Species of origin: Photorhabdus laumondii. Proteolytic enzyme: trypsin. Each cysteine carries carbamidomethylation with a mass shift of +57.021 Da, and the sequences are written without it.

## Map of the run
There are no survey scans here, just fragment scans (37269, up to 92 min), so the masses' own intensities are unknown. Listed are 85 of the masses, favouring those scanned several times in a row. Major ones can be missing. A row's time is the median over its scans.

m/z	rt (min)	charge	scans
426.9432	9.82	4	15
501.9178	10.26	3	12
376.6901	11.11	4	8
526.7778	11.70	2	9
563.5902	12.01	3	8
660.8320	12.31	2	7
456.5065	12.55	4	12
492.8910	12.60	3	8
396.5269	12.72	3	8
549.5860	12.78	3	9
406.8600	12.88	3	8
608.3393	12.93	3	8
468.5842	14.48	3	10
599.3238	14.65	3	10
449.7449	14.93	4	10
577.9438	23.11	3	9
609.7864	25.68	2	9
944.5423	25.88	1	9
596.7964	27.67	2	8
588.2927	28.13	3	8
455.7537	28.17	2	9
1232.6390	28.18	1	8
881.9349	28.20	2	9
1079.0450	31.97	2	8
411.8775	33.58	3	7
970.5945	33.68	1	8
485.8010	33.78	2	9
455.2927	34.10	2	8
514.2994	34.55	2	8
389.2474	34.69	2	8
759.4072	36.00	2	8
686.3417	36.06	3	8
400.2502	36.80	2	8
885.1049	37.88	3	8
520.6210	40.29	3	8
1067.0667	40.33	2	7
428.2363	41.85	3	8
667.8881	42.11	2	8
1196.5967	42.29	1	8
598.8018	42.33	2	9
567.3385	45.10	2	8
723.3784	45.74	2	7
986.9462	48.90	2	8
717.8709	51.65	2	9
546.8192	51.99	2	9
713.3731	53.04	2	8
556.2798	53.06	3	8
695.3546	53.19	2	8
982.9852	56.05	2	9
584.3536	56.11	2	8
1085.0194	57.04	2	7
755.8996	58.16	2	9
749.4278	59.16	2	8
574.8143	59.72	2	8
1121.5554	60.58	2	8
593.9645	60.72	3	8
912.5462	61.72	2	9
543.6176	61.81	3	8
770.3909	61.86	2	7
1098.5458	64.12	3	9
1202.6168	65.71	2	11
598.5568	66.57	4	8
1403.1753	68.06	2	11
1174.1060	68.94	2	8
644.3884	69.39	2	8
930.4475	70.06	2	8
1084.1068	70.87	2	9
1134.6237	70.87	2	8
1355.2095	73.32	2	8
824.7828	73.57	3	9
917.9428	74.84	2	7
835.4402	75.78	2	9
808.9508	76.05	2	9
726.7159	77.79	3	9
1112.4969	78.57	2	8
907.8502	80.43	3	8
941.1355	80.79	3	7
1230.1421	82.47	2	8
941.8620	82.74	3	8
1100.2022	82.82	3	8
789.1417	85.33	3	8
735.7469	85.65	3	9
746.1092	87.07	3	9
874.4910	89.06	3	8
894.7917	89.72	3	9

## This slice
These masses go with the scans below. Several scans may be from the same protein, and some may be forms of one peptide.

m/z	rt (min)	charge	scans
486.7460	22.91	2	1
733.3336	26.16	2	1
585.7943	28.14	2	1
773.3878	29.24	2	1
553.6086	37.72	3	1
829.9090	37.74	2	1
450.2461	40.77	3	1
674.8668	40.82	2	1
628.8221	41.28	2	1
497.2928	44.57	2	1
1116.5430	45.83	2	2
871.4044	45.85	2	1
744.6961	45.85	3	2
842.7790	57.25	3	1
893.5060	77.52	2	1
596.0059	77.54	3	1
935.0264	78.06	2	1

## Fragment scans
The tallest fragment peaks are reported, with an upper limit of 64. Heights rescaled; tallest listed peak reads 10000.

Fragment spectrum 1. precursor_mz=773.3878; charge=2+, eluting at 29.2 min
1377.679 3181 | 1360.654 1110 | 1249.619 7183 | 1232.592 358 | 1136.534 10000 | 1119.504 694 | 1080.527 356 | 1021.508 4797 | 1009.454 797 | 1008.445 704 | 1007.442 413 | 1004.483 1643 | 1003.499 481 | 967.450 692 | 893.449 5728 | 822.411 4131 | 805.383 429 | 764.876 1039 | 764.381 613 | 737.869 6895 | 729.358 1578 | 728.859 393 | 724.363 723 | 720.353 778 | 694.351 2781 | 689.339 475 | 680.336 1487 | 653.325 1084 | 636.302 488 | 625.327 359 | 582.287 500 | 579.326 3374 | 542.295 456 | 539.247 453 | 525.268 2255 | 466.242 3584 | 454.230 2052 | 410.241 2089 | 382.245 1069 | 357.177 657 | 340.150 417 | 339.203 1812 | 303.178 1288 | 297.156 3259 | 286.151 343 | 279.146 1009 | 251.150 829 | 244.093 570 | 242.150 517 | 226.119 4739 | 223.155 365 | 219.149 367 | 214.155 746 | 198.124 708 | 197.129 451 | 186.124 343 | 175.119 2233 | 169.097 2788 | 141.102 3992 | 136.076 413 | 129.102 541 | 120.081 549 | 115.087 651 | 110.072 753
Plausible peptides:
1. APQLDQAQDIYQR [0.99]
Peak annotations: 136.076 imm. Y; 141.102 a2; 169.097 b2; 175.119 y1; 198.124 internal-PQ-CO; 214.155 internal-QL-CO; 226.119 internal-PQ; 242.150 internal-QL; 244.093 internal-DQ; 279.146 b3-H2O; 286.151 y2-NH3; 297.156 b3; 303.178 y2; 339.203 internal-PQL; 357.177 internal-QLD; 382.245 a4; 410.241 b4; 454.230 internal-PQLD; 466.242 y3; 525.268 b5; 579.326 y4; 582.287 internal-PQLDQ; 625.327 a6; 636.302 b6-NH3; 653.325 b6; 680.336 y11-H2O++; 689.339 y11++; 694.351 y5; 724.363 b7; 728.859 y12-H2O++; 729.358 y12-NH3++; 737.869 y12++; 764.381 precursor-H2O++; 764.876 precursor-NH3++; 805.383 y6-NH3; 822.411 y6; 893.449 y7; 967.450 b9; 1003.499 y8-H2O; 1004.483 y8-NH3; 1021.508 y8; 1080.527 b10; 1119.504 y9-NH3; 1136.534 y9; 1232.592 y10-NH3; 1249.619 y10; 1360.654 y11-NH3; 1377.679 y11

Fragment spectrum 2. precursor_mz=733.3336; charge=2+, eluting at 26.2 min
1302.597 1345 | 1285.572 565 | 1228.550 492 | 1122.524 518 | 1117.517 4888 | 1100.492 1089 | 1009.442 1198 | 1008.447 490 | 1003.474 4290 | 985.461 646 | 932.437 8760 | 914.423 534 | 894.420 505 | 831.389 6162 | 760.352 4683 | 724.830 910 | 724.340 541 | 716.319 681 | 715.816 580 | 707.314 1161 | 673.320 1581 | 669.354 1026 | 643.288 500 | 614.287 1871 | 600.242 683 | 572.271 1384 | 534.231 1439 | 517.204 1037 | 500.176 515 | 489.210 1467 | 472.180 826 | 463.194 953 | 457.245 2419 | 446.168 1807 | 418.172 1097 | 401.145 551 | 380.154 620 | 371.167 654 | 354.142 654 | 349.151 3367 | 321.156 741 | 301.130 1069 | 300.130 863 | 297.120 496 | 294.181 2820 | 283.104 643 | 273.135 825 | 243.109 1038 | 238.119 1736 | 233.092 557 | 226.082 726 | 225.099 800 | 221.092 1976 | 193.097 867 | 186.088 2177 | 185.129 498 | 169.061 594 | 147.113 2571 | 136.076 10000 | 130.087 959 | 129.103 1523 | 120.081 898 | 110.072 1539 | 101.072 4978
Plausible peptides:
1. YGQNATASTDYFK [0.99]
Peak annotations: 101.072 imm. Q; 120.081 imm. F; 129.103 y1-H2O; 130.087 y1-NH3; 136.076 imm. Y; 147.113 y1; 186.088 internal-GQ; 193.097 a2; 221.092 b2; 243.109 internal-QN; 294.181 y2; 300.130 internal-GQN; 321.156 a3; 349.151 b3; 371.167 internal-GQNA; 446.168 b4-NH3; 457.245 y3; 463.194 b4; 517.204 b5-NH3; 534.231 b5; 572.271 y4; 614.287 y11-H2O++; 643.288 y12-NH3++; 673.320 y5; 760.352 y6; 831.389 y7; 914.423 y8-H2O; 932.437 y8; 985.461 y9-H2O; 1003.474 y9; 1100.492 y10-NH3; 1117.517 y10; 1228.550 y11-NH3; 1285.572 y12-NH3; 1302.597 y12

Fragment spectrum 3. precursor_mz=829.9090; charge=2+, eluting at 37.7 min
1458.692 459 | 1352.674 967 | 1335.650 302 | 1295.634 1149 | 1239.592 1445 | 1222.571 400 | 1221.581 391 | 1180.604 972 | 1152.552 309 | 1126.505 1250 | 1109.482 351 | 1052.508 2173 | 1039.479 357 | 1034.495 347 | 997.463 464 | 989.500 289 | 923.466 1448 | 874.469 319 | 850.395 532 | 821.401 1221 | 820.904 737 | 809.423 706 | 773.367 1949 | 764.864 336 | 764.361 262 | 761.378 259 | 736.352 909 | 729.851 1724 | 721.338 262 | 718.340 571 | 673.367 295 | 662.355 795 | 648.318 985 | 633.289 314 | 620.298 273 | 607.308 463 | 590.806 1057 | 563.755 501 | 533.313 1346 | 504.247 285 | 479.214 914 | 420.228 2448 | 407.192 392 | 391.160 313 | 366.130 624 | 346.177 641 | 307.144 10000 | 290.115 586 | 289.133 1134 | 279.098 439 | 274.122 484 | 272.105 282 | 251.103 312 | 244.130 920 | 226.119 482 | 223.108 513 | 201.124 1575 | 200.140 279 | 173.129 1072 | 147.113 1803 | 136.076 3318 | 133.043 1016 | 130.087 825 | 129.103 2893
Plausible peptides:
1. LSYDKENFELICK [0.99]
Peak annotations: 129.103 y1-H2O; 130.087 y1-NH3; 133.043 imm. C(cam); 136.076 imm. Y; 147.113 y1; 173.129 a2; 201.124 b2; 223.108 internal-SY-CO; 244.130 internal-DK; 251.103 internal-SY; 274.122 internal-IC; 279.098 internal-YD; 289.133 y2-H2O; 290.115 y2-NH3; 307.144 y2; 346.177 b3-H2O; 366.130 internal-SYD; 391.160 internal-ENF; 407.192 internal-YDK; 420.228 y3; 479.214 b4; 504.247 internal-NFEL; 533.313 y4; 563.755 b9++; 590.806 y9++; 607.308 b5; 620.298 b10++; 648.318 y10++; 662.355 y5; 718.340 b6-H2O; 721.338 y11-NH3++; 729.851 y11++; 736.352 b6; 764.361 y12-H2O++; 764.864 y12-H2O++ isotope; 773.367 y12++; 809.423 y6; 820.904 precursor-H2O++; 821.401 precursor-NH3++; 850.395 b7; 923.466 y7; 997.463 b8; 1034.495 y8-H2O; 1052.508 y8; 1109.482 b9-NH3; 1126.505 b9; 1180.604 y9; 1221.581 b10-H2O; 1222.571 b10-NH3; 1239.592 b10; 1295.634 y10; 1335.650 b11-NH3; 1352.674 b11; 1458.692 y11

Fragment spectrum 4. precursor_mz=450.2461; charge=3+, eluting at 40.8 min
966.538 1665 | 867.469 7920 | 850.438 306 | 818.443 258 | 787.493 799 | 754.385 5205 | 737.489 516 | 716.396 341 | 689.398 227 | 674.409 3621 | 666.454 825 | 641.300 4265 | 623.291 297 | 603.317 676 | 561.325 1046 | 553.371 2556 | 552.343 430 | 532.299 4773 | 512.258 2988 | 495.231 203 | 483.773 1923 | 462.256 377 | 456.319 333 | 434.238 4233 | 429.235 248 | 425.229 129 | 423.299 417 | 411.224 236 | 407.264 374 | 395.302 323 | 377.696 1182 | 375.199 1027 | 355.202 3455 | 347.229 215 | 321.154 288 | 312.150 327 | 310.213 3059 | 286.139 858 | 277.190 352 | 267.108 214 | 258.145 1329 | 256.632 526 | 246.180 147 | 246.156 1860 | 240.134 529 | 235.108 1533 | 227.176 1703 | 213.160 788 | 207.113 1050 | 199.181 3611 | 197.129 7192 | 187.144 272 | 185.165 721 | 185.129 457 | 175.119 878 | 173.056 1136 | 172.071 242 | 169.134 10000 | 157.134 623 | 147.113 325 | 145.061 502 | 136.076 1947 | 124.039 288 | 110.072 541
Plausible peptides:
1. DGIPVLLEHEAR [0.99]
Peak annotations: 110.072 imm. H; 145.061 a2; 169.134 internal-PV-CO; 173.056 b2; 175.119 y1; 185.165 internal-VL-CO; 197.129 internal-PV; 213.160 internal-VL; 246.156 y2; 256.632 y4++; 258.145 a3; 267.108 internal-EH; 286.139 b3; 310.213 internal-IPV; 312.150 y5-H2O++; 321.154 y5++; 355.202 y9+++; 375.199 y3; 377.696 y6++; 423.299 internal-IPVL; 425.229 y7-H2O++; 434.238 y7++; 483.773 y8++; 495.231 y4-NH3; 512.258 y4; 532.299 y9++; 552.343 internal-PVLLE; 623.291 y5-H2O; 641.300 y5; 689.398 internal-PVLLEH; 754.385 y6; 850.438 y7-NH3; 867.469 y7; 966.538 y8
Further peaks fit a co-eluting peptide: LLLVDTVK, 2+, precursor 450.79. Ions: 147.113 y1; 227.176 b2; 246.180 y2; 347.229 y3; 462.256 y4; 561.325 y5; 674.409 y6; 787.493 y7

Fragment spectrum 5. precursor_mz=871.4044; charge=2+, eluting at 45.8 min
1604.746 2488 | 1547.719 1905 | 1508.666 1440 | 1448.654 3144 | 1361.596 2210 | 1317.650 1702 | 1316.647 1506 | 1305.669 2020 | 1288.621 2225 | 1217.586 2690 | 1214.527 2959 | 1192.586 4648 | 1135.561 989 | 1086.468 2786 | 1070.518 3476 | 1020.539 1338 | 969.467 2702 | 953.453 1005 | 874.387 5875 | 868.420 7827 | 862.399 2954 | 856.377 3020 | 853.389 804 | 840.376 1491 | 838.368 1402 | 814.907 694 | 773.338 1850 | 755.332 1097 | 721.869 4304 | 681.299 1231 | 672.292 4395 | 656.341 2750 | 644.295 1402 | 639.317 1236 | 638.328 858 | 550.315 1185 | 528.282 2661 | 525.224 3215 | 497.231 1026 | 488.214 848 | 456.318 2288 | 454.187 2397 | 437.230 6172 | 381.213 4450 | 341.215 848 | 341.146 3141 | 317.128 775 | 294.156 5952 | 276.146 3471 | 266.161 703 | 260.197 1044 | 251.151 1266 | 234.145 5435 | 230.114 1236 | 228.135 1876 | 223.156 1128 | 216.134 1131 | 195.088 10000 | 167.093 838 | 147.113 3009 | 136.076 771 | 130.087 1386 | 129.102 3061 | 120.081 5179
Plausible peptides:
1. HGVCAFTTPDQFFSK [0.99]
Peak annotations: 120.081 imm. F; 129.102 y1-H2O; 130.087 y1-NH3; 147.113 y1; 167.093 a2; 195.088 b2; 216.134 y2-H2O; 234.145 y2; 266.161 a3; 276.146 b3-H2O; 294.156 b3; 317.128 internal-GVC; 341.146 internal-PDQ; 381.213 y3; 454.187 b4; 488.214 internal-PDQF; 497.231 a5; 525.224 b5; 528.282 y4; 638.328 y5-H2O; 639.317 y5-NH3; 644.295 a6; 656.341 y5; 672.292 b6; 681.299 b12++; 755.332 b7-H2O; 773.338 b7; 856.377 b8-H2O; 862.399 precursor-H2O++; 868.420 y7; 874.387 b8; 969.467 y8; 1070.518 y9; 1086.468 b10; 1214.527 b11; 1217.586 y10; 1288.621 y11; 1361.596 b12; 1448.654 y12; 1508.666 b13; 1547.719 y13; 1604.746 y14

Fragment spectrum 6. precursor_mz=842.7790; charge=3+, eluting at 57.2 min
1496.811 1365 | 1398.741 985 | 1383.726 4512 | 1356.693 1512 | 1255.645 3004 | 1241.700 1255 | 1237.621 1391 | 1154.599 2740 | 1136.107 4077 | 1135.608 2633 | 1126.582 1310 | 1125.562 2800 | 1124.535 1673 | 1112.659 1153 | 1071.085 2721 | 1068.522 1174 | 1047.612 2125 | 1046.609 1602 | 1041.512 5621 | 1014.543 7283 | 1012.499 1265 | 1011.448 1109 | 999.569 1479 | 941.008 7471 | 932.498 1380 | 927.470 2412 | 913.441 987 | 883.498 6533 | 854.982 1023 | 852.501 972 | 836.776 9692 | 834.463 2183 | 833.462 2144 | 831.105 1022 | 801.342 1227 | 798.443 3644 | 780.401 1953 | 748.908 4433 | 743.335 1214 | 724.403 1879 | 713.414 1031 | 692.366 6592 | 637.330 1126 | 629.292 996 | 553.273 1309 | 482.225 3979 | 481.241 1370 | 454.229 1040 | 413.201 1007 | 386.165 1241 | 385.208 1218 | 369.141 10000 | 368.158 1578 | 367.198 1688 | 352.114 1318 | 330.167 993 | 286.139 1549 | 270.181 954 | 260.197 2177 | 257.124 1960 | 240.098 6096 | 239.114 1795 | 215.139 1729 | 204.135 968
Plausible peptides:
1. QQELFDGLVLPSDRPSNEQLIK [0.90]
Peak annotations: 239.114 b2-H2O; 240.098 b2-NH3; 257.124 b2; 260.197 y2; 270.181 internal-GLV; 286.139 internal-DGL; 368.158 b3-H2O; 369.141 b3-NH3; 385.208 internal-DGLV; 386.165 b3; 413.201 internal-LPSD; 481.241 b4-H2O; 482.225 b4-NH3; 629.292 b5-NH3; 692.366 y12++; 743.335 b6-H2O; 748.908 y13++; 798.443 y14++; 801.342 b7-NH3; 836.776 precursor-H2O+++; 854.982 y15++; 883.498 y16++; 913.441 b8-H2O; 932.498 y17-NH3++; 941.008 y17++; 1014.543 y18++; 1068.522 b19-H2O++; 1071.085 y19++; 1126.582 b10-NH3; 1135.608 y20++; 1136.107 y20++ isotope; 1383.726 y12; 1496.811 y13
Further peaks fit a co-eluting peptide: TDLTTLNFNLSGAYR, 2+, precursor 843.43. Ions: 330.167 b3; 553.273 y5; 780.401 y7; 927.470 y8; 1041.512 y9; 1154.599 y10; 1255.645 y11; 1356.693 y12

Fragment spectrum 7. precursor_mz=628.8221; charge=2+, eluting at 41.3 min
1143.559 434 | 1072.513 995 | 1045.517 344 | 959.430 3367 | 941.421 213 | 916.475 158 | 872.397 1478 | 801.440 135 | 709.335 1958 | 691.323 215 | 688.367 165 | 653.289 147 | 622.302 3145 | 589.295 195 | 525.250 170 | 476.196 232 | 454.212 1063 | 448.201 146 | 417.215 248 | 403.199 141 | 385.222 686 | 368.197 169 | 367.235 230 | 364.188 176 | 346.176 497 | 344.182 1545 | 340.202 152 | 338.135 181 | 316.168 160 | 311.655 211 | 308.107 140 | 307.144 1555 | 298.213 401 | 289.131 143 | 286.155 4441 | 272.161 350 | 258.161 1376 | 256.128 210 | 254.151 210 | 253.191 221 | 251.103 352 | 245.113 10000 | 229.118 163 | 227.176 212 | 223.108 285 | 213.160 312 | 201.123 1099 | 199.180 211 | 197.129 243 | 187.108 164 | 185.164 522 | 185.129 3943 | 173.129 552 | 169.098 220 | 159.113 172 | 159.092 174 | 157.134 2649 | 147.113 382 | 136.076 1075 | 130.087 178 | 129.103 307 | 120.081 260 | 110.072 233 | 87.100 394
Plausible peptides:
1. LAISYSPAFCK [0.99]
Peak annotations: 120.081 imm. F; 129.103 y1-H2O; 130.087 y1-NH3; 136.076 imm. Y; 147.113 y1; 157.134 a2; 169.098 internal-PA; 173.129 internal-IS-CO; 185.129 b2; 201.123 internal-IS; 223.108 internal-SY-CO; 251.103 internal-SY; 254.151 internal-AIS-H2O; 256.128 internal-SPA; 272.161 internal-AIS; 289.131 y2-H2O; 298.213 b3; 307.144 y2; 308.107 internal-FC; 311.655 y5++; 316.168 internal-PAF; 338.135 internal-SYS; 346.176 internal-ISY-H2O; 364.188 internal-ISY; 367.235 b4-H2O; 403.199 internal-SPAF; 454.212 y3; 476.196 internal-PAFC; 525.250 y4; 622.302 y5; 691.323 y6-H2O; 709.335 y6; 872.397 y7; 941.421 y8-H2O; 959.430 y8; 1072.513 y9; 1143.559 y10

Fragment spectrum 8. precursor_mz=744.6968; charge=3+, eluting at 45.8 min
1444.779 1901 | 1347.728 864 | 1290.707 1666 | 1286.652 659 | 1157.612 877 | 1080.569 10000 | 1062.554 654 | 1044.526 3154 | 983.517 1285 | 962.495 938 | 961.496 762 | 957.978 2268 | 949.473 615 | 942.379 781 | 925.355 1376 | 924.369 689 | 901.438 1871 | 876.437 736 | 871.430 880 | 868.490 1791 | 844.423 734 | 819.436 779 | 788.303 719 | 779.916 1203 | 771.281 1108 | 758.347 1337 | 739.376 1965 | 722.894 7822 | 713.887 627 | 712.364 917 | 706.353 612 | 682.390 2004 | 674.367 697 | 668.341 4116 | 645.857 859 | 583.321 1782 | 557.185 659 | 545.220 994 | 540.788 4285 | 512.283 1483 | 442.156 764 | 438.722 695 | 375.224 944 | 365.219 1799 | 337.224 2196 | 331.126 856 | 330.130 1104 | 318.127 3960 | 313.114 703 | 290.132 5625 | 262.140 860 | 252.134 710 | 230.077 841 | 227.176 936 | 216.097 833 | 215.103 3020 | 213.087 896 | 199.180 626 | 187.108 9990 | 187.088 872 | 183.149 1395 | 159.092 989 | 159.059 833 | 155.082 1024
Plausible peptides:
1. DVDNTENPGPLPDSVVAHLDK [0.99]
Peak annotations: 155.082 internal-PG; 187.108 a2; 213.087 internal-PD; 215.103 b2; 216.097 internal-NT; 230.077 internal-DN; 252.134 internal-PGP; 262.140 y2; 313.114 internal-DNT-H2O; 330.130 b3; 331.126 internal-DNT; 365.219 internal-PGPL; 375.224 y3; 512.283 y4; 540.788 y10++; 545.220 b5; 583.321 y5; 645.857 y12++; 674.367 y13++; 682.390 y6; 706.353 y20+++; 713.887 y14-H2O++; 722.894 y14++; 771.281 b7-NH3; 779.916 y15++; 788.303 b7; 868.490 y8; 924.369 b9-H2O; 925.355 b9-NH3; 942.379 b9; 983.517 y9; 1062.554 y10-H2O; 1080.569 y10; 1290.707 y12; 1347.728 y13; 1444.779 y14
Further peaks fit a co-eluting peptide: MWINTYHELPAHAPFGGYK, 3+, precursor 744.70. Ions: 318.127 b2; 668.341 y6; 739.376 y7; 876.437 y8; 1044.526 y10; 1157.612 y11; 1286.652 y12

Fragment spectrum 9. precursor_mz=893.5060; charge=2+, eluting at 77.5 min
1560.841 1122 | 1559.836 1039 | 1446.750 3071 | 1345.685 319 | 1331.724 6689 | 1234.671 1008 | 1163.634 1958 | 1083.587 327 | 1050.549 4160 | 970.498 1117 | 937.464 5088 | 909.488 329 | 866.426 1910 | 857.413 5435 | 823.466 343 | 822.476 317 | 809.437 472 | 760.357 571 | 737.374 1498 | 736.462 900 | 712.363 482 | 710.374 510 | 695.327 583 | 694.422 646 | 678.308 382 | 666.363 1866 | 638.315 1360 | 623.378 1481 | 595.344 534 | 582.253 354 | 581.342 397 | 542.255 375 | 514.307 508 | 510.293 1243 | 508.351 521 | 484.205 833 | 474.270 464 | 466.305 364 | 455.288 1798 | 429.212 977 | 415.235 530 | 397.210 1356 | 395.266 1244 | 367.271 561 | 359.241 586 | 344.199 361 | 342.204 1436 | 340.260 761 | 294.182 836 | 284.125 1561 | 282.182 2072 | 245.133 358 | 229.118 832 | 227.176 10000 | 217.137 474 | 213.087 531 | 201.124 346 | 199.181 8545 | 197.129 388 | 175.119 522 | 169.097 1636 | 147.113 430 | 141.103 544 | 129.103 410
Plausible peptides:
1. LLIDPALLAEVQSEFK [0.99]
Peak annotations: 129.103 y1-H2O; 141.103 internal-PA-CO; 147.113 y1; 169.097 internal-PA; 199.181 a2; 201.124 internal-ID-CO; 213.087 internal-DP; 227.176 b2; 229.118 internal-ID; 282.182 internal-PAL; 284.125 internal-DPA; 294.182 y2; 340.260 b3; 342.204 internal-LID; 395.266 internal-PALL; 397.210 internal-IDPA; 455.288 b4; 466.305 internal-PALLA; 595.344 internal-PALLAE; 623.378 b6; 638.315 y5; 666.363 y12++; 736.462 b7; 866.426 y7; 937.464 y8; 1050.549 y9; 1163.634 y10; 1234.671 y11; 1331.724 y12; 1446.750 y13; 1559.836 y14; 1560.841 y14 isotope
Further peaks fit a co-eluting peptide: EANNLGIPVFAVVDTNSDPDGVDFIIPGNDDAIR, 4+, precursor 893.19. Ions: 175.119 y1; 359.241 y3; 474.270 y4; 542.255 b5; 712.363 b7; 760.357 y7; 857.413 y8; 970.498 y9; 1083.587 y10; 1345.685 y12

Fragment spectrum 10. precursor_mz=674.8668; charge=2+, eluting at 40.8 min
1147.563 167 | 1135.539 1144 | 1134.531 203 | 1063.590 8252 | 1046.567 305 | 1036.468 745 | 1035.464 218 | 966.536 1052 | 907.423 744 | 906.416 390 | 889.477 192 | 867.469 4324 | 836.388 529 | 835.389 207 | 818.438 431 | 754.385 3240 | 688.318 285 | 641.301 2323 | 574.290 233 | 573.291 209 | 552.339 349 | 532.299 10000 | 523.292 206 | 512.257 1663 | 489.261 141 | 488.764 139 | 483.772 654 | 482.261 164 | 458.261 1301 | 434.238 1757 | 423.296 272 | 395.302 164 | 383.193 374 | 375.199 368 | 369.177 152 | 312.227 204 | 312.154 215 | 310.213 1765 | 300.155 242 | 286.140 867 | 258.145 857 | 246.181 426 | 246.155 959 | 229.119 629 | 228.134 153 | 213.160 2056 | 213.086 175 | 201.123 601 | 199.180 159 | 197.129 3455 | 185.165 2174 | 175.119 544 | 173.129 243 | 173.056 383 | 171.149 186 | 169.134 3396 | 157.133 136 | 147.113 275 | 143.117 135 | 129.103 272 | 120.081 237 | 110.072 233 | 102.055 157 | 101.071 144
Same neutral mass as scan 4, in a different charge state and at about the same time. The peaks in common include scan 4's y4, y5, y6, y7, y7++, y8, y8++ and y9++.
Plausible peptides:
1. DGIPVLLEHEAR [0.99]
Peak annotations: 102.055 imm. E; 110.072 imm. H; 169.134 internal-PV-CO; 173.056 b2; 175.119 y1; 185.165 internal-VL-CO; 197.129 internal-PV; 213.160 internal-VL; 246.155 y2; 258.145 a3; 286.140 b3; 310.213 internal-IPV; 375.199 y3; 383.193 b4; 423.296 internal-IPVL; 434.238 y7++; 482.261 b5; 483.772 y8++; 512.257 y4; 523.292 y9-H2O++; 532.299 y9++; 552.339 internal-PVLLE; 641.301 y5; 754.385 y6; 867.469 y7; 966.536 y8; 1046.567 y9-NH3; 1063.590 y9

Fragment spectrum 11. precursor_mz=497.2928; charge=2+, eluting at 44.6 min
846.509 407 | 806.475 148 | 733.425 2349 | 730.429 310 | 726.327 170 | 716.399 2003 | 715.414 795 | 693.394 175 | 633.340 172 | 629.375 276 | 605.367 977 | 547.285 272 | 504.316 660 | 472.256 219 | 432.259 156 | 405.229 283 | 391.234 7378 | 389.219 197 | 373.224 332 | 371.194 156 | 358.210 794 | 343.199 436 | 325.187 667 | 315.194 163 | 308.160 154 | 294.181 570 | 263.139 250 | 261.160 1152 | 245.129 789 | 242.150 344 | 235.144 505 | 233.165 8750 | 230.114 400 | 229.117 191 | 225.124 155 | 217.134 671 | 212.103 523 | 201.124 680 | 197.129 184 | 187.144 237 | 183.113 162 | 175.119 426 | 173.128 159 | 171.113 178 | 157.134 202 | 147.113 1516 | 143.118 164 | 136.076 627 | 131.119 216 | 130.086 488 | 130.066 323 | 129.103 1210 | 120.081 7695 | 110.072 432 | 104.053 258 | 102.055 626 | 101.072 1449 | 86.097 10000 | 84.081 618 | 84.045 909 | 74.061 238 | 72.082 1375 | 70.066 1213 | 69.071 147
Plausible peptides:
1. FIQTIPFK [0.99]
Peak annotations: 70.066 imm. P; 74.061 imm. T; 84.045 imm. Q-NH3; 84.081 imm. K-NH3; 86.097 imm. L/I; 101.072 imm. Q; 120.081 imm. F; 129.103 y1-H2O; 130.086 y1-NH3; 147.113 y1; 212.103 internal-QT-H2O; 217.134 internal-PF-CO; 230.114 internal-QT; 233.165 a2; 242.150 internal-IQ; 245.129 internal-PF; 261.160 b2; 294.181 y2; 325.187 internal-IQT-H2O; 343.199 internal-IQT; 358.210 y6-H2O++; 373.224 y3-H2O; 389.219 b3; 391.234 y3; 472.256 b4-H2O; 504.316 y4; 605.367 y5; 715.414 y6-H2O; 716.399 y6-NH3; 733.425 y6; 846.509 y7

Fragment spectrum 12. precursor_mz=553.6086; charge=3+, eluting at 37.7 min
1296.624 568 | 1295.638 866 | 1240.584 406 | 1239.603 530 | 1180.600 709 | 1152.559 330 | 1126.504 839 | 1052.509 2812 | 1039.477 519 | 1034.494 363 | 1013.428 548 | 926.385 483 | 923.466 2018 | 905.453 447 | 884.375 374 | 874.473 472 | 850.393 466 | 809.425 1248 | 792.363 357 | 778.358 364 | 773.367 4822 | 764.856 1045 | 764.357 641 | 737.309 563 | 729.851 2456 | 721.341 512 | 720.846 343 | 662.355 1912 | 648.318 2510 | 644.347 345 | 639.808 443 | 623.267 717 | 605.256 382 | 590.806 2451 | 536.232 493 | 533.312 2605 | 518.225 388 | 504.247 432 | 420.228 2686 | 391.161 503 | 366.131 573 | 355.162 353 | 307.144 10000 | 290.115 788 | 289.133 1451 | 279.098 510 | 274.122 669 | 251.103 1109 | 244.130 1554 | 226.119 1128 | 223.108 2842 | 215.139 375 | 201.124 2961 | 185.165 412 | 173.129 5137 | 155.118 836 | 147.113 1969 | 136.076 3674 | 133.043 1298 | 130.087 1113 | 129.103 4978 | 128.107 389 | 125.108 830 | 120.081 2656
Same neutral mass as scan 3, in a different charge state and at about the same time. The peaks in common include that scan's y7, y8, y9, y9++, y10, y10++, y11++ and y12++.
Plausible peptides:
1. LSYDKENFELICK [0.99]
Peak annotations: 120.081 imm. F; 129.103 y1-H2O; 130.087 y1-NH3; 133.043 imm. C(cam); 136.076 imm. Y; 147.113 y1; 173.129 a2; 201.124 b2; 223.108 internal-SY-CO; 244.130 internal-DK; 251.103 internal-SY; 274.122 internal-IC; 279.098 internal-YD; 289.133 y2-H2O; 290.115 y2-NH3; 307.144 y2; 366.131 internal-SYD; 391.161 internal-ENF; 420.228 y3; 504.247 internal-NFEL; 533.312 y4; 536.232 internal-YDKE; 590.806 y9++; 639.808 y10-NH3++; 644.347 y5-H2O; 648.318 y10++; 662.355 y5; 720.846 y11-H2O++; 721.341 y11-NH3++; 729.851 y11++; 764.357 y12-H2O++; 764.856 y12-NH3++; 773.367 y12++; 809.425 y6; 850.393 b7; 905.453 y7-H2O; 923.466 y7; 1034.494 y8-H2O; 1052.509 y8; 1126.504 b9; 1180.600 y9; 1295.638 y10; 1296.624 y10 isotope

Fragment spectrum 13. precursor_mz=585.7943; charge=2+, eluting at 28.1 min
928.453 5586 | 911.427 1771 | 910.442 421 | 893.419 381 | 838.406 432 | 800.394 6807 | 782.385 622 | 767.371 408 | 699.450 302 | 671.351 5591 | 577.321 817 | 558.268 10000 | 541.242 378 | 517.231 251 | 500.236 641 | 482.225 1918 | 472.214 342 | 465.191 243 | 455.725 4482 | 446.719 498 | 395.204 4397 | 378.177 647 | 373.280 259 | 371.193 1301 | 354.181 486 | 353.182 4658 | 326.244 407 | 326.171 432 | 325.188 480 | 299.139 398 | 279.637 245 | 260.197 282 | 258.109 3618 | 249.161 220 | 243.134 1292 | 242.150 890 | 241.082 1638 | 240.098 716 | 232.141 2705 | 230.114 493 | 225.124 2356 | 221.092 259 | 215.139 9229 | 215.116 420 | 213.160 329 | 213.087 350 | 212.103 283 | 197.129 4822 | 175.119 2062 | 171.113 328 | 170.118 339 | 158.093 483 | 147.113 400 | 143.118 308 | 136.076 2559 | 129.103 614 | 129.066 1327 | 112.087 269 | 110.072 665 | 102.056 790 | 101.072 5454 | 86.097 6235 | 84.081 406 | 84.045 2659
Plausible peptides:
1. EIQEIYYGR [0.99]
Peak annotations: 84.045 imm. E-H2O; 86.097 imm. L/I; 101.072 imm. Q; 102.056 a1; 112.087 imm. R-NH3; 136.076 imm. Y; 158.093 y1-NH3; 175.119 y1; 215.116 y2-NH3; 215.139 a2; 221.092 internal-YG; 225.124 b2-H2O; 230.114 internal-QE-CO; 232.141 y2; 240.098 internal-QE-H2O; 242.150 internal-IQ; 243.134 b2; 258.109 internal-QE; 279.637 y4++; 353.182 b3-H2O; 354.181 b3-H2O isotope; 371.193 b3; 378.177 y3-NH3; 395.204 y3; 455.725 y7-H2O++; 482.225 b4-H2O; 500.236 b4; 541.242 y4-NH3; 558.268 y4; 671.351 y5; 782.385 y6-H2O; 800.394 y6; 910.442 y7-H2O; 911.427 y7-NH3; 928.453 y7

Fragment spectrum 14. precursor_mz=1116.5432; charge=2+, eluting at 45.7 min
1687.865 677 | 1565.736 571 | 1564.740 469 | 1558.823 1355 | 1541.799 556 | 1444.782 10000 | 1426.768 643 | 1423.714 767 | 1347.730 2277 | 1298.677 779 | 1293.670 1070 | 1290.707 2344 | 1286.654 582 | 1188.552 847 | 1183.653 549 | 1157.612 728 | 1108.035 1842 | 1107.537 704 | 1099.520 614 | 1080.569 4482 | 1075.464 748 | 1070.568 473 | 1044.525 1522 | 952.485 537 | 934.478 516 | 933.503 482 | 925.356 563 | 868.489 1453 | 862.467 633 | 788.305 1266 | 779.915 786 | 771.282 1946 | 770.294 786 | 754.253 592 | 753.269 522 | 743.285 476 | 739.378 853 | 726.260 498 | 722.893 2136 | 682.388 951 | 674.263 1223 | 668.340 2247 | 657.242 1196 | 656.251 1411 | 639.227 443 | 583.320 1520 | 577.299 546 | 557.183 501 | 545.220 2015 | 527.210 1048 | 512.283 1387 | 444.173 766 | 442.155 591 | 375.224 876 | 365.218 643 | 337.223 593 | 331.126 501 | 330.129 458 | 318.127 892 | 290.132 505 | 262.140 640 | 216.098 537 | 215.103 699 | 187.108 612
The same neutral mass as scan 8, in a different charge state and at about the same time. Shared peaks include scan 8's y6, y8, y10, y12, y13, y14, y14++ and y15++.
Plausible peptides:
1. DVDNTENPGPLPDSVVAHLDK [0.99]
Peak annotations: 187.108 a2; 215.103 b2; 216.098 internal-NT; 262.140 y2; 330.129 b3; 331.126 internal-DNT; 365.218 internal-PGPL; 375.224 y3; 444.173 b4; 512.283 y4; 527.210 b5-H2O; 545.220 b5; 577.299 internal-PGPLPD; 583.320 y5; 656.251 b6-H2O; 657.242 b6-NH3; 674.263 b6; 682.388 y6; 722.893 y14++; 770.294 b7-H2O; 771.282 b7-NH3; 779.915 y15++; 788.305 b7; 868.489 y8; 925.356 b9-NH3; 1080.569 y10; 1107.537 precursor-H2O++; 1108.035 precursor-NH3++; 1290.707 y12; 1347.730 y13; 1426.768 y14-H2O; 1444.782 y14; 1541.799 y15-NH3; 1558.823 y15; 1687.865 y16
Further peaks fit a co-eluting peptide: MWINTYHELPAHAPFGGYK, 2+, precursor 1116.54. Ions: 318.127 b2; 668.340 y6; 739.378 y7; 1044.525 y10; 1075.464 b8; 1157.612 y11; 1188.552 b9; 1286.654 y12; 1423.714 y13; 1564.740 b13

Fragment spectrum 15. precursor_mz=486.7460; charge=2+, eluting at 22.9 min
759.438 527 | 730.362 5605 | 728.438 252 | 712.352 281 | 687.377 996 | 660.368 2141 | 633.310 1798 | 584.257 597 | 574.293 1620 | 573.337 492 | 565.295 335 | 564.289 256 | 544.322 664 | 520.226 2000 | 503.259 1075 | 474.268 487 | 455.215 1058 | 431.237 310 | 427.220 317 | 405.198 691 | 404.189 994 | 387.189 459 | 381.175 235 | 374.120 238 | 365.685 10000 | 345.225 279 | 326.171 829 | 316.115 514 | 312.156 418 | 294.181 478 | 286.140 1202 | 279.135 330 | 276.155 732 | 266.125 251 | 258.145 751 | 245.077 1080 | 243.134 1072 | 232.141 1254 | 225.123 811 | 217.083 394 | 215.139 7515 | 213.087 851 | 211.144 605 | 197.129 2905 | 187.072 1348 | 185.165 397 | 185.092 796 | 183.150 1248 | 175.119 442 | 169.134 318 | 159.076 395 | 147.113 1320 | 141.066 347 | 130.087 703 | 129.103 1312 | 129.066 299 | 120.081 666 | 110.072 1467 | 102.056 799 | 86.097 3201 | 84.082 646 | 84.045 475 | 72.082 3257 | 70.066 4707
Plausible peptides:
1. ELPLDEEK [0.90]
Peak annotations: 70.066 imm. P; 84.045 imm. E-H2O; 84.082 imm. K-NH3; 86.097 imm. L/I; 102.056 a1; 129.103 y1-H2O; 130.087 y1-NH3; 147.113 y1; 183.150 internal-LP-CO; 211.144 internal-LP; 215.139 a2; 217.083 internal-DE-CO; 225.123 b2-H2O; 243.134 b2; 245.077 internal-DE; 258.145 y2-H2O; 276.155 y2; 326.171 internal-PLD; 365.685 y6++; 374.120 internal-DEE; 387.189 y3-H2O; 405.198 y3; 455.215 internal-PLDE; 520.226 y4; 584.257 internal-PLDEE; 633.310 y5; 712.352 y6-H2O; 730.362 y6

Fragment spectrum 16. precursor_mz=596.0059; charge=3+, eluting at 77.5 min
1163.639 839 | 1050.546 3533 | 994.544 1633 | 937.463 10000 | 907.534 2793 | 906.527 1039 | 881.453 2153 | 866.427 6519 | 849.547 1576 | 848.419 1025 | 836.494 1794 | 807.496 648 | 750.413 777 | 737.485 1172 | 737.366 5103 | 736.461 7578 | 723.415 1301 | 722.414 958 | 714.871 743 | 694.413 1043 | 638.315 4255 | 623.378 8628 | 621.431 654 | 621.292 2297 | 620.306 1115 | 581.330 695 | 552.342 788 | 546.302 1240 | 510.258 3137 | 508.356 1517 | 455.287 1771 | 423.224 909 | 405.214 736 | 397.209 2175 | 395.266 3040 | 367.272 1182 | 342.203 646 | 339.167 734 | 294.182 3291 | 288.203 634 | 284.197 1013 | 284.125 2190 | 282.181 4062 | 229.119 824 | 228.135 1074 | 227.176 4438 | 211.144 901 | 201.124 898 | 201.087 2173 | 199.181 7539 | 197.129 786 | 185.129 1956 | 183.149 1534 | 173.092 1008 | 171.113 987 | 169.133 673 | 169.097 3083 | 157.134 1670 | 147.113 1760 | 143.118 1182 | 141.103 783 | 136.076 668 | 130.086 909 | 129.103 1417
The same neutral mass as scan 9, at another charge and at about the same time. The peaks in common include that scan's b7, y1, y2, y5, y7, y8, y9 and y10.
Plausible peptides:
1. LLIDPALLAEVQSEFK [0.99]
Peak annotations: 129.103 y1-H2O; 130.086 y1-NH3; 141.103 internal-PA-CO; 147.113 y1; 157.134 internal-AL-CO; 169.097 internal-PA; 173.092 internal-AE-CO; 185.129 internal-AL; 199.181 a2; 201.087 internal-AE; 201.124 internal-ID-CO; 227.176 b2; 228.135 internal-VQ; 229.119 internal-ID; 282.181 internal-PAL; 284.125 internal-DPA; 294.182 y2; 342.203 internal-LID; 395.266 internal-PALL; 397.209 internal-IDPA; 405.214 y3-H2O; 423.224 y3; 455.287 b4; 510.258 y4; 552.342 b5; 620.306 y5-H2O; 621.292 y5-NH3; 623.378 b6; 638.315 y5; 714.871 y13-H2O++; 736.461 b7; 848.419 y7-H2O; 849.547 b8; 866.427 y7; 937.463 y8; 1050.546 y9; 1163.639 y10

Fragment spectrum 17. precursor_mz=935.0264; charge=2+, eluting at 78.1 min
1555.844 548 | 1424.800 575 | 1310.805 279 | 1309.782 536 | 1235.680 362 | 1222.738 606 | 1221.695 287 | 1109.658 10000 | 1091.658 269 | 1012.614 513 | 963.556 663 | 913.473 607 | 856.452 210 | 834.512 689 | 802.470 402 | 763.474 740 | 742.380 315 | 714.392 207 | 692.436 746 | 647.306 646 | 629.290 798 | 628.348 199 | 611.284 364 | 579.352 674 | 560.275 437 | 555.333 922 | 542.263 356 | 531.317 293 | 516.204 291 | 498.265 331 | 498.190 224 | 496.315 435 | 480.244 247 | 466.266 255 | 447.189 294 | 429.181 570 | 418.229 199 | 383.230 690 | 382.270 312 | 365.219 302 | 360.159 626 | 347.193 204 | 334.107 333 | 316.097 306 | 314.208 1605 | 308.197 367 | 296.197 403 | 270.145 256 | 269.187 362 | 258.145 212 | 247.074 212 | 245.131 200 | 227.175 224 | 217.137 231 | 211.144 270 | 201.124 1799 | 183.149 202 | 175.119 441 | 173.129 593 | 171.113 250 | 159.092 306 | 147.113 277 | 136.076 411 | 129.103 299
Plausible peptides:
1. SLIMDSLPPISAILAAEK [0.99]
Peak annotations: 129.103 y1-H2O; 147.113 y1; 173.129 a2; 183.149 internal-LP-CO; 201.124 b2; 211.144 internal-LP; 217.137 internal-IM-CO; 227.175 internal-LI; 245.131 internal-IM; 247.074 internal-MD; 258.145 y2-H2O; 296.197 b3-H2O; 308.197 internal-LPP; 314.208 b3; 316.097 internal-MDS-H2O; 334.107 internal-MDS; 347.193 y3; 360.159 internal-IMD; 418.229 y4; 447.189 internal-IMDS; 466.266 internal-PPISA; 531.317 y5; 542.263 b5-H2O; 555.333 y11++; 560.275 b5; 579.352 internal-PPISAI; 629.290 b6-H2O; 647.306 b6; 742.380 b7-H2O; 802.470 y8; 1012.614 y10; 1091.658 y11-H2O; 1109.658 y11; 1222.738 y12; 1309.782 y13; 1310.805 y13 isotope; 1424.800 y14; 1555.844 y15

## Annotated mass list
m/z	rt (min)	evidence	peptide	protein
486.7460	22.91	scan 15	ELPLDEEK	plu1633
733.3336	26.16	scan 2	YGQNATASTDYFK	Ribonuclease (A0A6L9JIP5)
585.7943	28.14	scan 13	EIQEIYYGR	speD
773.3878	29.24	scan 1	APQLDQAQDIYQR	Amidohydrolase (A0A6L9JJT2)
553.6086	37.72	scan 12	LSYDKENFELICK	plu1633
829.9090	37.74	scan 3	LSYDKENFELICK	plu1633
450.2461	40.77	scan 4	DGIPVLLEHEAR	plu1633
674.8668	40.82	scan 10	DGIPVLLEHEAR	plu1633
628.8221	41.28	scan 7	LAISYSPAFCK	Ribonuclease (A0A6L9JIP5)
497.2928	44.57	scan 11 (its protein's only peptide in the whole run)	FIQTIPFK	Glycosyltransferase (A0A6L9JHI6) (rests on one peptide)
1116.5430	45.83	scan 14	DVDNTENPGPLPDSVVAHLDK	speD
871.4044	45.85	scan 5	HGVCAFTTPDQFFSK	Ribonuclease (A0A6L9JIP5)
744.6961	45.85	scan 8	DVDNTENPGPLPDSVVAHLDK	speD
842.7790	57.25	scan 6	QQELFDGLVLPSDRPSNEQLIK	Ribonuclease (A0A6L9JIP5)
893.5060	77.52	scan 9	LLIDPALLAEVQSEFK	Amidohydrolase (A0A6L9JJT2)
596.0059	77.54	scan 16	LLIDPALLAEVQSEFK	Amidohydrolase (A0A6L9JJT2)
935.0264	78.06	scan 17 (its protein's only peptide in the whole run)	SLIMDSLPPISAILAAEK	DsbA family protein (A0A6L9JKP3) (rests on one peptide)

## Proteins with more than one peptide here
- Scans 1, 9 and 16: 2 peptides of Amidohydrolase (GPY51_05595, A0A6L9JJT2). These scans cover residues 262-274 and 445-460 of its 482 residues.
- Scans 2, 5, 6 and 7: 4 peptides of Ribonuclease (GPY51_09560, A0A6L9JIP5). These scans cover residues 59-82 and 182-218 of its 257 residues.
- Scans 3, 4, 10, 12 and 15: 3 peptides of UPF0434 protein plu1633 (plu1633, Q7N6C3). These scans cover residues 18-30 and 40-59 of its 59 residues.
- Scans 8, 13 and 14: 2 peptides of S-adenosylmethionine decarboxylase proenzyme (speD, Q7N893). These scans cover residues 91-111 and 251-259 of its 264 residues.